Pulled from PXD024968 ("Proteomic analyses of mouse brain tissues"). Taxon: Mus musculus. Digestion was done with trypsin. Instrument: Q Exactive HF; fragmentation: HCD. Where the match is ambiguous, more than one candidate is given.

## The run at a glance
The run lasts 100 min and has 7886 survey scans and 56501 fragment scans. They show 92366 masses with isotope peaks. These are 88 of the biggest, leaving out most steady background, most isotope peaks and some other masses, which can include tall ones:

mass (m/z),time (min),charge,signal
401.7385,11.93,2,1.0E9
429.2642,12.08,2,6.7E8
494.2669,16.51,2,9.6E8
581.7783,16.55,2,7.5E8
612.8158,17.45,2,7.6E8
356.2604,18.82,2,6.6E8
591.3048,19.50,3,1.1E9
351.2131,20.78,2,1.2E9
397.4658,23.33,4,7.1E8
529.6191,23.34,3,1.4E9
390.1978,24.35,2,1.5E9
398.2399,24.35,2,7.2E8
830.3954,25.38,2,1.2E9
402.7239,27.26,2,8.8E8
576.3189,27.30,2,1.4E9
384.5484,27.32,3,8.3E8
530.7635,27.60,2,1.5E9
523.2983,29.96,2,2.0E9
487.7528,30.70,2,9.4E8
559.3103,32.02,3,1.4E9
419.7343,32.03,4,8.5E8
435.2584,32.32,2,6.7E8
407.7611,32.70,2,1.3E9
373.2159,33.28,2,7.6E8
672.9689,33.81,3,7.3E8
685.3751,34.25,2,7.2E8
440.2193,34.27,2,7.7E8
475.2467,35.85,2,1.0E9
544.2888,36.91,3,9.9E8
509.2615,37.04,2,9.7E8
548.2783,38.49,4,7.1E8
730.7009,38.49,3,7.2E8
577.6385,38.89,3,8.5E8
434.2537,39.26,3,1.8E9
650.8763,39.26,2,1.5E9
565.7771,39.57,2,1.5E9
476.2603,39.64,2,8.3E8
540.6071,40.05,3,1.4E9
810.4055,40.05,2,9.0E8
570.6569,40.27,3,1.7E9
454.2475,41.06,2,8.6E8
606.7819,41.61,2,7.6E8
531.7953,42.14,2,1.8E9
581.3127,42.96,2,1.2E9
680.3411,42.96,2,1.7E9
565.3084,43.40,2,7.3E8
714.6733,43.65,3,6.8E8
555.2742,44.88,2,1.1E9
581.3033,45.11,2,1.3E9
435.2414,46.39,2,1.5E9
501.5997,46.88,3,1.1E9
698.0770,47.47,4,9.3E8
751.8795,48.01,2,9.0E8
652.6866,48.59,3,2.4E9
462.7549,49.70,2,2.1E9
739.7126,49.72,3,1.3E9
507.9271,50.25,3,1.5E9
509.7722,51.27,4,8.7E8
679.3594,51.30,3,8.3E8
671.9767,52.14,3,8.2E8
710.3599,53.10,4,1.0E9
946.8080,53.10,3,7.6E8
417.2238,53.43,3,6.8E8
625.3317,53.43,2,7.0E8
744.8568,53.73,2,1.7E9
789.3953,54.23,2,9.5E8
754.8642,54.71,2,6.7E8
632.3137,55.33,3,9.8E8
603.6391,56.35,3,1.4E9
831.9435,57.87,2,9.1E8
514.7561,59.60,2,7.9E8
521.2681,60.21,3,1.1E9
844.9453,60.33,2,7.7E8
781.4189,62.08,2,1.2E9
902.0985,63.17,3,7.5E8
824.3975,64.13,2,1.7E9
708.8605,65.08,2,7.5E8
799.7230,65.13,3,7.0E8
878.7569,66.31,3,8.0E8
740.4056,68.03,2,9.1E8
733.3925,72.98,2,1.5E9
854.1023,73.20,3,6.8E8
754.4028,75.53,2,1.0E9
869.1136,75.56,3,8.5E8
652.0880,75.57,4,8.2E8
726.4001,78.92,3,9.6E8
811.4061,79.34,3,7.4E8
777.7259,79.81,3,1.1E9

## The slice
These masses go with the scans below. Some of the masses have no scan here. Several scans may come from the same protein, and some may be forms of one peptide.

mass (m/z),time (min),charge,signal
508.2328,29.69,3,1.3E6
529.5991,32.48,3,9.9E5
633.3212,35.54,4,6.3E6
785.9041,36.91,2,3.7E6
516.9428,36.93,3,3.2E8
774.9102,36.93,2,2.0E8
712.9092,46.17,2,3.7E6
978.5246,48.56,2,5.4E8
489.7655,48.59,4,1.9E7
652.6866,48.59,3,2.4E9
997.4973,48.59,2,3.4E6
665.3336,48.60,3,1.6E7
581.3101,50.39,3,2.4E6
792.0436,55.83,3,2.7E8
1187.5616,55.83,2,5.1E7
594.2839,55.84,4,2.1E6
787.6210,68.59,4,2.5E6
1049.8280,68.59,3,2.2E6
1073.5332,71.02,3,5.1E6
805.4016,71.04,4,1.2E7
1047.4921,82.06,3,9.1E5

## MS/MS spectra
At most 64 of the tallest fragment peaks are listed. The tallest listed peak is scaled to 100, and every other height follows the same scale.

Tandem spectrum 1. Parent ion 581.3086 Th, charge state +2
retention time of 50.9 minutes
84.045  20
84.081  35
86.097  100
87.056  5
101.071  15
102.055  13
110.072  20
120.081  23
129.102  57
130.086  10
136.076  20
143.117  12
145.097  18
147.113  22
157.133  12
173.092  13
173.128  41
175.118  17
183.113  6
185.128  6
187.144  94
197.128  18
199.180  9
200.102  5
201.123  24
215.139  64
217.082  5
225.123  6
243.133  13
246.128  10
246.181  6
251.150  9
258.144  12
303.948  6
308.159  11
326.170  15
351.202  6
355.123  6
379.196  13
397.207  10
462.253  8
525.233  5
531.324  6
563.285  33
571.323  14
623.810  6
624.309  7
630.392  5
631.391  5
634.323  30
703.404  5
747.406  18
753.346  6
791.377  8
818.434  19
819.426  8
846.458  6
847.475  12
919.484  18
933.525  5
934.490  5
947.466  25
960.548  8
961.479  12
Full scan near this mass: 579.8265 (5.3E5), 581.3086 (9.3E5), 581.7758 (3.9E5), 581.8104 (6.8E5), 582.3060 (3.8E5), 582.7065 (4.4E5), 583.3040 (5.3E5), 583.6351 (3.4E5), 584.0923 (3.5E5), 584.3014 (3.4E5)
Ion assignments:
147.113 y1 +K
379.196 y3 +TM
563.285 y5 +PS
634.323 y6 +A
747.406 y7 +L
818.434 y8 +A
919.484 y9 +T
243.133 b2 +EI
129.102 y1-H2O
130.086 y1-NH3
225.123 b2-H2O
326.170 b3-H2O
397.207 b4-H2O
102.055 a1
215.139 a2
84.045 imm E-H2O
84.081 imm K-NH3
86.097 imm L/I
Suggested sequence: EITALAPSTMK (85%)
Source protein: Actin, alpha skeletal muscle (Acta1, P68134) (or a close relative)

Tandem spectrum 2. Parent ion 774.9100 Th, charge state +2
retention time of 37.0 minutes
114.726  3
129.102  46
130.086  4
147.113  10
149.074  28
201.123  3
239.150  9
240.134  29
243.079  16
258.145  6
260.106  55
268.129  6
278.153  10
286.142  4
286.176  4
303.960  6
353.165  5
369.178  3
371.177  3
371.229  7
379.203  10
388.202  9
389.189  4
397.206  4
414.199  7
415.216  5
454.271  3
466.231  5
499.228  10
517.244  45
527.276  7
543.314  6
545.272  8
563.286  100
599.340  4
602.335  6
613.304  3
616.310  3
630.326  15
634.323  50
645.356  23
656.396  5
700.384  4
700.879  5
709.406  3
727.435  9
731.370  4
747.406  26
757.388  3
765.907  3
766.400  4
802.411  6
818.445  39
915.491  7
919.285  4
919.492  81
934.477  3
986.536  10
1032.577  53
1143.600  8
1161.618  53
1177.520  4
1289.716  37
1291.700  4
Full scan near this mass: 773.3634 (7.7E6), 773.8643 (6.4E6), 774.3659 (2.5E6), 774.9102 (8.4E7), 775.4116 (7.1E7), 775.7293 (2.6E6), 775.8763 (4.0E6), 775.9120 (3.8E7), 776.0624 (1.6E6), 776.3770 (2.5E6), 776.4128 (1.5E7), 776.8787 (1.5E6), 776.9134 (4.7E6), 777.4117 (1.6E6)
Compared with scan 1, the neutral mass is about 387.20 Da heavier. Recurring here: scan 1's y1, y3, y5, y6, y7, y8 and y9. Shifted by that mass: that scan's b2 to 630.326 (b5 here).
Ion assignments:
147.113 y1 +K
278.153 y2 +M
379.203 y3 +T
466.231 y4 +S
563.286 y5 +P
634.323 y6 +A
747.406 y7 +L
818.445 y8 +A
919.492 y9 +T
1032.577 y10 +I
1161.618 y11 +E
1289.716 y12 +K
645.356 y12++
260.106 b2 +MQ
388.202 b3 +K
517.244 b4 +E
630.326 b5 +I
731.370 b6 +T
802.411 b7 +A
915.491 b8 +L
986.536 b9 +A
129.102 y1-H2O
130.086 y1-NH3
545.272 y5-H2O
616.310 y6-H2O
1143.600 y11-H2O
700.384 y13-H2O++
700.879 y13-NH3++
243.079 b2-NH3
371.177 b3-NH3
499.228 b4-H2O
613.304 b5-NH3
602.335 a5
765.907 precursor-H2O++
766.400 precursor-NH3++
240.134 int. KE-H2O
258.145 int. KE
268.129 int. PST-H2O
286.142 int. PST
286.176 int. ITA
371.229 int. KEI
415.216 int. EITA
Suggested sequence: MQKEITALAPSTMK (99%)
Source protein: Actin, alpha skeletal muscle (Acta1, P68134) (or a close relative)

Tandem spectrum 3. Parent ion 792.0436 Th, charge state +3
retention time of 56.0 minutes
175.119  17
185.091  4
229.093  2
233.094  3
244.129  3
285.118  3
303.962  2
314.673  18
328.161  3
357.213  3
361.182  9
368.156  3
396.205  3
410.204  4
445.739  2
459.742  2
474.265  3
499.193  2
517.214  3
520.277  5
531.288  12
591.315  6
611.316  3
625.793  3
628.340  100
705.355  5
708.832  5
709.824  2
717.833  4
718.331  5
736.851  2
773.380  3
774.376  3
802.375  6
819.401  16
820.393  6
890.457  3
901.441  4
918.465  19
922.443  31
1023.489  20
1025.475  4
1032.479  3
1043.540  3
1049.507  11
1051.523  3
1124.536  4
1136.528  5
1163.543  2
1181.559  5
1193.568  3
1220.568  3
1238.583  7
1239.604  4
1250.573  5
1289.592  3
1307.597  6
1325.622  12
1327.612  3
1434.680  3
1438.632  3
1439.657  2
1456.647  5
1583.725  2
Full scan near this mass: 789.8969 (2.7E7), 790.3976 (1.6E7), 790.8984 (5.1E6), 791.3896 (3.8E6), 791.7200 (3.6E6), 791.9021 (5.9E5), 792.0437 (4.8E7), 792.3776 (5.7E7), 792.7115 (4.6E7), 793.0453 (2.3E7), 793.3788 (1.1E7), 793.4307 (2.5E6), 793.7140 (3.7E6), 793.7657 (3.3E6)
Ion assignments:
175.119 y1 +R
361.182 y3 +AD
474.265 y4 +I
531.288 y5 +G
628.340 y6 +P
314.673 y6++
396.205 y7++ +Y
922.443 y8 +M
1023.489 y9 +T
1124.536 y10 +T
1181.559 y11 +G
1238.583 y12 +G
1325.622 y13 +S
1456.647 y14 +M
244.129 b2 +KD
357.213 b3 +L
520.277 b4 +Y
591.315 b5 +A
705.355 b6 +N
819.401 b7 +N
410.204 b7++
918.465 b8 +V
459.742 b8++
1049.507 b9 +M
1136.528 b10 +S
1193.568 b11 +G
1250.573 b12 +G
625.793 b12++
1583.725 b15 +TTM
611.316 y6-NH3
774.376 y7-NH3
1163.543 y11-H2O
1220.568 y12-H2O
1307.597 y13-H2O
1438.632 y14-H2O
802.375 b7-NH3
901.441 b8-NH3
1032.479 b9-NH3
1434.680 b14-H2O
717.833 b14-H2O++
718.331 b14-NH3++
229.093 int. NN
233.094 int. TM
328.161 int. NNV
Suggested sequence: KDLYANNVMSGGTTMYPGIADR (99%)
Source protein: Actin, alpha skeletal muscle (Acta1, P68134)

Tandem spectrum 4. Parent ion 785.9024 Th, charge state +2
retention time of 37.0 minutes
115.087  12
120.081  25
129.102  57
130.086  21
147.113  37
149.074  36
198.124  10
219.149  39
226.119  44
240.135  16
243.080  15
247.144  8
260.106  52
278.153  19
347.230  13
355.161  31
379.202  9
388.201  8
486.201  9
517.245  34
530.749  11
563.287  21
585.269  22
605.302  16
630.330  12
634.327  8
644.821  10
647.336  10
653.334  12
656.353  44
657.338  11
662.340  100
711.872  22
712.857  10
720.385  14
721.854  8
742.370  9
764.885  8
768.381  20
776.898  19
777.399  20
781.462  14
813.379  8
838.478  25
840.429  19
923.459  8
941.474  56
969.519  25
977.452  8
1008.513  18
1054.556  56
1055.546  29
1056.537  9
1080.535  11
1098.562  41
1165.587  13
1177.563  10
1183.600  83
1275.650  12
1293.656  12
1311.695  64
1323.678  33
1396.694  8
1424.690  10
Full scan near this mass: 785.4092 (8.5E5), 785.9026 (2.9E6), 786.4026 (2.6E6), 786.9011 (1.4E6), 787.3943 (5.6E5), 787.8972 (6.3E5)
Ion assignments: -
Suggested sequence: no confident match

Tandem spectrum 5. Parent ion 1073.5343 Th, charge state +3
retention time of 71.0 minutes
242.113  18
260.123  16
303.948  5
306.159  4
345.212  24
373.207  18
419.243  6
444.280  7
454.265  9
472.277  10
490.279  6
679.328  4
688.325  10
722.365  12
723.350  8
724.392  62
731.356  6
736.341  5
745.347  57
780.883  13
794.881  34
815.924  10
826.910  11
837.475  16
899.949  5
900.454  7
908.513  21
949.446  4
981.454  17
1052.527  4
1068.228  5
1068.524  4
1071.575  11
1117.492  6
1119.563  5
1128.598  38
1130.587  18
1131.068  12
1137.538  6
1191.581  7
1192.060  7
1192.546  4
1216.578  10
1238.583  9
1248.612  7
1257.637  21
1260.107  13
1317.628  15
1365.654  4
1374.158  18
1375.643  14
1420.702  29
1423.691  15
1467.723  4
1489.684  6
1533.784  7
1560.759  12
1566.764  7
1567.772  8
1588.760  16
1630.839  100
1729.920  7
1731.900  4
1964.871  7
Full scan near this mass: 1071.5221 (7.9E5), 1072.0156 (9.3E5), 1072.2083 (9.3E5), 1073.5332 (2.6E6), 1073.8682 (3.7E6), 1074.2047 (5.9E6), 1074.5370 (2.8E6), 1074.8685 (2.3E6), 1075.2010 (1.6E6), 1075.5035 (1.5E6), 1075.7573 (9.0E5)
Ion assignments:
306.159 y2 +MR
419.243 y3 +I
490.279 y4 +A
724.392 y6 +PH
837.475 y7 +L
908.513 y8 +A
1071.575 y9 +Y
1128.598 y10 +G
1257.637 y11 +E
1420.702 y12 +Y
1533.784 y13 +I
1630.839 y14 +P
815.924 y14++
1729.920 y15 +V
1260.107 y23++
1317.628 y24++ +D
1374.158 y25++ +L
1423.691 y26++ +V
260.123 b3 +TTG
373.207 b4 +I
472.277 b5 +V
981.454 b10
1137.538 b12 +GV
1238.583 b13 +T
1375.643 b14 +H
688.325 b14++
1489.684 b15 +N
745.347 b15++
1588.760 b16 +V
794.881 b16++
899.949 b18++ +PI
1365.654 y25-NH3++
242.113 b3-H2O
454.265 b5-H2O
736.341 b15-H2O++
345.212 a4
444.280 a5
1560.759 a16
900.454 b18++ 13C
Suggested sequence: TTGIVLDSGDGVTHNVPIYEGYALPHAIMR, carrying a sodium ion in place of a proton (+21.982 Da) at an undetermined site (90%)
Source protein: Actin, alpha skeletal muscle (Acta1, P68134) (or a close relative)

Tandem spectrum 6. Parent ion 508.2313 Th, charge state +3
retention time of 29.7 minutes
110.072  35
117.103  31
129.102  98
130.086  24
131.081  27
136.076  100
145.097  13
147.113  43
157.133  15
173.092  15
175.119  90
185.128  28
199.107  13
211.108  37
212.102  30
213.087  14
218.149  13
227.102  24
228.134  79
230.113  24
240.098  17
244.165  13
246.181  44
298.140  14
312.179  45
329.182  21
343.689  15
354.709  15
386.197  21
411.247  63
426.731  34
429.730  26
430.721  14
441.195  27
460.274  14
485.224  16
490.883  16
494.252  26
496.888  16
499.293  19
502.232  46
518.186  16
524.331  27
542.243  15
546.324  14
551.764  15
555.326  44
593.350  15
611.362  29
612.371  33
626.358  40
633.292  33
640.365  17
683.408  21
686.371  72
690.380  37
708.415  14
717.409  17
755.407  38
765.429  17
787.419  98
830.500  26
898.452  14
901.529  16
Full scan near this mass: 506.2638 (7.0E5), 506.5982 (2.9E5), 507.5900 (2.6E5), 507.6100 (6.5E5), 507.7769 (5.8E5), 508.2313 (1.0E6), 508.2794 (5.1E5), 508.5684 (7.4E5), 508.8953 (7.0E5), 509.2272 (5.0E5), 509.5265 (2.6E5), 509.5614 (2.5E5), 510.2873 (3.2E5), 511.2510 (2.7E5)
Ion assignments:
175.119 y1 +R
312.179 y2 +H
411.247 y3 +V
524.331 y4 +I
611.362 y5 +S
708.415 y6 +P
354.709 y6++
765.429 y7 +G
494.252 y9++ +E(+21.98)A
551.764 y10++ +D
633.292 y11++ +Y
593.350 y5-H2O
240.098 b2-H2O
518.186 b4-H2O
230.113 a2
502.232 precursor-H2O+++
110.072 imm H
136.076 imm Y
Suggested sequence: QEYDEAGPSIVHR with a sodium ion in place of a proton (+21.982 Da) (unlocalised) (90%)
Source protein: Actin, alpha skeletal muscle (Acta1, P68134) (or a close relative)

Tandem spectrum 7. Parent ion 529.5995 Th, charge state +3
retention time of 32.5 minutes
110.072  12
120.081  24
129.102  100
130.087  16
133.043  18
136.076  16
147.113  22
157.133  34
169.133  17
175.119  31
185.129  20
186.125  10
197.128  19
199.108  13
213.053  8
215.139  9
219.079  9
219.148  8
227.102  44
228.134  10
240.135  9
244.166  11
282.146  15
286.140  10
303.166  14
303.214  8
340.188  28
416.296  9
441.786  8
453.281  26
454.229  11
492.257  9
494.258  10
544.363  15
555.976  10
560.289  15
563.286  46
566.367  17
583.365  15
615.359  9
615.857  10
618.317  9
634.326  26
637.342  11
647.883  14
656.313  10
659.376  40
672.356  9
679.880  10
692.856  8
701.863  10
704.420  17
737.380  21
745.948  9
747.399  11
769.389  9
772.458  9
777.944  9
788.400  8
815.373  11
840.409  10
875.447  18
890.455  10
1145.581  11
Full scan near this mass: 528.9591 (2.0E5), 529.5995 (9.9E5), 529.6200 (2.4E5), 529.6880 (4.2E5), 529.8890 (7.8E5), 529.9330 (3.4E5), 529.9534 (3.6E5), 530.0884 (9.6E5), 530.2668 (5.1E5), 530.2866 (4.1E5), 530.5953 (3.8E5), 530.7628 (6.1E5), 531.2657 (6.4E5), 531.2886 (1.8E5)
Ion assignments:
147.113 y1 +K
563.286 y5
282.146 y5++
634.326 y6 +A
747.399 y7 +L
129.102 y1-H2O
130.087 y1-NH3
Suggested sequence: M(+15.99)QKEITALAPSTMK with a sodium ion in place of a proton (+21.982 Da) (unlocalised) (40%)
Source protein: Actin, alpha skeletal muscle (Acta1, P68134) (or a close relative), if the peptide is right

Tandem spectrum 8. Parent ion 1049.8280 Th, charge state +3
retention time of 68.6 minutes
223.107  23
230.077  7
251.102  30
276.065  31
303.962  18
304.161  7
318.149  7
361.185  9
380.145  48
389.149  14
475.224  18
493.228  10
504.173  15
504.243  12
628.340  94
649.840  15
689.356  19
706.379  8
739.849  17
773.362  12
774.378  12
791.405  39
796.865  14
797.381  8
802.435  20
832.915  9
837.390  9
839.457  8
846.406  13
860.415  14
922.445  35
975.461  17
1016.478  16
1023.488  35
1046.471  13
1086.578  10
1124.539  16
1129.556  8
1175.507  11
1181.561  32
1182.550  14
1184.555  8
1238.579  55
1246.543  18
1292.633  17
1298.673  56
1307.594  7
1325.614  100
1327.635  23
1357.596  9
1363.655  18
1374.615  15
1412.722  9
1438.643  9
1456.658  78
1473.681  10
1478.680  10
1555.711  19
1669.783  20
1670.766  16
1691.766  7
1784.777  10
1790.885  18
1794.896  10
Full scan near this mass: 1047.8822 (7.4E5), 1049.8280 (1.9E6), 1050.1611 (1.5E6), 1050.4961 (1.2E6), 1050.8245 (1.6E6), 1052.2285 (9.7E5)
Compared with scan 3, this peptide measures about 773.35 Da heavier. The peaks in common include scan 3's y6, y8, y9, y10, y11, y12, y13 and y14. Shifted by that mass, divided by the ion's charge: that scan's b6 to 1478.680 (b12 here), b7++ to 796.865 (b13++ here), b8++ to 846.406 (b14++ here).
Ion assignments:
361.185 y3 +ADR
628.340 y6 +PGI
791.405 y7 +Y
922.445 y8 +M
1023.488 y9 +T
1124.539 y10 +T
1181.561 y11 +G
1238.579 y12 +G
1325.614 y13 +S
1456.658 y14 +M
1555.711 y15 +V
1669.783 y16 +N
1784.777 y17 +N(+0.98)
276.065 b2 +C(+57.02)D
389.149 b3 +I
504.173 b4 +D
773.362 b6 +IR
1016.478 b8 +KD
1129.556 b9 +L
1292.633 b10 +Y
1363.655 b11 +A
1478.680 b12 +N(+0.98)
739.849 b12++
796.865 b13++ +N
846.406 b14++ +V
774.378 y7-NH3
1307.594 y13-H2O
1438.643 y14-H2O
837.390 b14-H2O++
230.077 int. N(+0.98)N
318.149 int. VMS
Suggested sequence: C(+57.02)DIDIRKDLYAN(+0.98)NVMSGGTTMYPGIADR (98%)
Source protein: Actin, alpha skeletal muscle (Acta1, P68134)

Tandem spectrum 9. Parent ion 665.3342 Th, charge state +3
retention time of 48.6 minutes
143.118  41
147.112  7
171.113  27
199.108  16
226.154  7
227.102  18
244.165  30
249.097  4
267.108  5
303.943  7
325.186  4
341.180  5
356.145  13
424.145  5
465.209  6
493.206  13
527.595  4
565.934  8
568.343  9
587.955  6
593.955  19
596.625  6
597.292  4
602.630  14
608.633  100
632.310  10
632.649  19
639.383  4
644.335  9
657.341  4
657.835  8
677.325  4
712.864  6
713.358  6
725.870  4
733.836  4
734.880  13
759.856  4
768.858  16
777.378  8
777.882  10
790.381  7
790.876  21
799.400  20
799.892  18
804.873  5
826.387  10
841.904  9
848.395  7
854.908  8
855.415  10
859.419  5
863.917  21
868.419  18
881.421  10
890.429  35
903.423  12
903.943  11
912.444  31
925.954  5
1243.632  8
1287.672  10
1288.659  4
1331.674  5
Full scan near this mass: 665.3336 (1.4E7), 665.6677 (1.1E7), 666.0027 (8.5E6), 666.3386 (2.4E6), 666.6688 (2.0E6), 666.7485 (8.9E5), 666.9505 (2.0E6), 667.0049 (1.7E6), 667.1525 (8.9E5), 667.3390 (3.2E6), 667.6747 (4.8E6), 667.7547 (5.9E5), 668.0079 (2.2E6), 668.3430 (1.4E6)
Ion assignments:
147.112 y1 +K
244.165 y2 +P
568.343 y5 +PLN
639.383 y6 +A
1331.674 y12
734.880 y13++ +H
799.400 y14++ +E
863.917 y15++ +E
912.444 y16++ +P
608.633 y16+++
632.310 y17+++ +A
171.113 b2 +VA
226.154 y2-H2O
341.180 y3-NH3
657.341 y12-H2O++
657.835 y12-NH3++
725.870 y13-H2O++
790.381 y14-H2O++
790.876 y14-NH3++
854.908 y15-H2O++
855.415 y15-NH3++
903.943 y16-NH3++
143.118 a2
325.186 int. PLN
356.145 int. PEE
465.209 int. EHPT
493.206 int. PEEH
632.649 y17+++ 13C
Suggested sequence: VAPEEHPTLLTEAPLNPK and a calcium ion in place of two protons (+37.947 Da), position not fixed by the fragments (90%)
Source protein: Actin, alpha skeletal muscle (Acta1, P68134) (or a close relative)

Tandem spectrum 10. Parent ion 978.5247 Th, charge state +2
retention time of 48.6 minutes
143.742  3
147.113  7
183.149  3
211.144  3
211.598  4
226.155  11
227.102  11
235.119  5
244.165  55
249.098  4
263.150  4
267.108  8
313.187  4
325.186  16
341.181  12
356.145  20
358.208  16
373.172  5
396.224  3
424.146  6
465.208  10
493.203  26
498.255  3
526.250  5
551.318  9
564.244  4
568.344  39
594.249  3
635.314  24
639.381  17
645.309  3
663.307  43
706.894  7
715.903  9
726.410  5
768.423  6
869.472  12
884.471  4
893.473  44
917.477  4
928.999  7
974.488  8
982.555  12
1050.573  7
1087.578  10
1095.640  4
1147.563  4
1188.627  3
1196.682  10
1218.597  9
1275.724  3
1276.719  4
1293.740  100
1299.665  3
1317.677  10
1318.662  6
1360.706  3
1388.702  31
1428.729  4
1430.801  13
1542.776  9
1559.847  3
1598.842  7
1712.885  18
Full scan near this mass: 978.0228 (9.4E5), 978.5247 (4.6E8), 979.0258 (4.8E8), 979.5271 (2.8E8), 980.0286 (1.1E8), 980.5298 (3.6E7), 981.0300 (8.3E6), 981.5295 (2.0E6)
Relative to scan 9, the neutral mass is about 37.95 Da lighter. Recurring here: scan 9's y1, y2, y5 and y6. Moved by the same mass, divided by the ion's charge: that scan's y12 to 1293.740, y13++ to 715.903, y16++ to 893.473.
Ion assignments:
147.113 y1 +K
244.165 y2 +P
358.208 y3 +N
568.344 y5 +PL
639.381 y6 +A
768.423 y7 +E
869.472 y8 +T
982.555 y9 +L
1095.640 y10 +L
1196.682 y11 +T
1293.740 y12 +P
1430.801 y13 +H
715.903 y13++
1559.847 y14 +E
893.473 y16++ +PE
928.999 y17++ +A
526.250 b5
663.307 b6 +H
974.488 b9 +PTL
1087.578 b10 +L
1188.627 b11 +T
1317.677 b12 +E
1388.702 b13 +A
1598.842 b15 +PL
1712.885 b16 +N
226.155 y2-H2O
341.181 y3-NH3
551.318 y5-NH3
1275.724 y12-H2O
1276.719 y12-NH3
706.894 y13-H2O++
884.471 y16-H2O++
1299.665 b12-H2O
498.255 a5
635.314 a6
1360.706 a13
183.149 int. PL-CO
211.144 int. PL
227.102 int. PE
235.119 int. HP
249.098 int. EH-H2O
267.108 int. EH
325.186 int. PLN
356.145 int. PEE
396.224 int. APLN
465.208 int. EHPT
493.203 int. PEEH
Suggested sequence: VAPEEHPTLLTEAPLNPK (99%)
Source protein: Actin, alpha skeletal muscle (Acta1, P68134) (or a close relative)

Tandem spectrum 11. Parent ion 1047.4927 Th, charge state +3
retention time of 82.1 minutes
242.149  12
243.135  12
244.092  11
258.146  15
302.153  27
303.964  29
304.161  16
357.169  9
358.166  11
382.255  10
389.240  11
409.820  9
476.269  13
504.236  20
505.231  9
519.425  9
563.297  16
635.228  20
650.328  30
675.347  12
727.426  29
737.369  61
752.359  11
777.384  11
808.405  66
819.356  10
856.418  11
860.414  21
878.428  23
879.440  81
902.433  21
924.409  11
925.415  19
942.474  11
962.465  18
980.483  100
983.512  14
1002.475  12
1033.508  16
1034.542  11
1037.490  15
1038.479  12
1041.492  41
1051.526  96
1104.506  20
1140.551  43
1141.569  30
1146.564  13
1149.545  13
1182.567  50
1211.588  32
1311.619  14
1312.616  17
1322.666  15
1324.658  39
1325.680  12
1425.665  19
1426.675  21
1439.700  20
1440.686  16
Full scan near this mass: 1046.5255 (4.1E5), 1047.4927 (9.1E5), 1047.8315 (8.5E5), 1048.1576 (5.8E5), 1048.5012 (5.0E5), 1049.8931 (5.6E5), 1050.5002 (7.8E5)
Ion assignments: -
Suggested sequence: unidentified

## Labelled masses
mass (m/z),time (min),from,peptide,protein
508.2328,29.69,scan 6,QEYDEAGPSIVHR with a sodium ion in place of a proton (+21.982 Da); the site is not settled,Acta1 (or a close relative)
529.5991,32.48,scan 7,M(+15.99)QKEITALAPSTMK with a sodium ion in place of a proton (+21.982 Da) (unlocalised) (only a guess),"Acta1 (or a close relative), if the peptide is right"
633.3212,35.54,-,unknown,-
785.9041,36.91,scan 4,unknown,-
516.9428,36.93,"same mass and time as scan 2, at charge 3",MQKEITALAPSTMK,Acta1 (or a close relative)
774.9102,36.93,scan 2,MQKEITALAPSTMK,Acta1 (or a close relative)
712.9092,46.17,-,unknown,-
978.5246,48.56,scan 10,VAPEEHPTLLTEAPLNPK,Acta1 (or a close relative)
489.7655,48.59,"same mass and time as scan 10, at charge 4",VAPEEHPTLLTEAPLNPK,Acta1 (or a close relative)
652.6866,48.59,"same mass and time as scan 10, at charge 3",VAPEEHPTLLTEAPLNPK,Acta1 (or a close relative)
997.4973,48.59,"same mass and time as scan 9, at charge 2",VAPEEHPTLLTEAPLNPK with a calcium ion in place of two protons (+37.947 Da); the site is not settled,Acta1 (or a close relative)
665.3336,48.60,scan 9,"VAPEEHPTLLTEAPLNPK and a calcium ion in place of two protons (+37.947 Da), position not fixed by the fragments",Acta1 (or a close relative)
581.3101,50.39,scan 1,EITALAPSTMK,Acta1 (or a close relative)
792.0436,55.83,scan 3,KDLYANNVMSGGTTMYPGIADR,Acta1
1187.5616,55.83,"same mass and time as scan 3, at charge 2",KDLYANNVMSGGTTMYPGIADR,Acta1
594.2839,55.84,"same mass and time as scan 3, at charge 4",KDLYANNVMSGGTTMYPGIADR,Acta1
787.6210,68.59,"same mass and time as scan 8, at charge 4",C(+57.02)DIDIRKDLYAN(+0.98)NVMSGGTTMYPGIADR,Acta1
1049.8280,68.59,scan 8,C(+57.02)DIDIRKDLYAN(+0.98)NVMSGGTTMYPGIADR,Acta1
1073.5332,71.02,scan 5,TTGIVLDSGDGVTHNVPIYEGYALPHAIMR with a sodium ion in place of a proton (+21.982 Da); the site is not settled,Acta1 (or a close relative)
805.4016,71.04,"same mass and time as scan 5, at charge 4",TTGIVLDSGDGVTHNVPIYEGYALPHAIMR + a sodium ion in place of a proton (+21.982 Da) (site open),Acta1 (or a close relative)
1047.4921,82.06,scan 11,unknown,-

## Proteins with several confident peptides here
- Scans 1, 2, 3, 5, 6, 8, 9 and 10: 7 peptides of Actin, alpha skeletal muscle (Acta1, P68134). These scans cover residues 98-115, 150-179, 287-328 and 362-374 of its 377 residues. 5 of the peptides could also come from a close relative. Scan 7 may belong here too.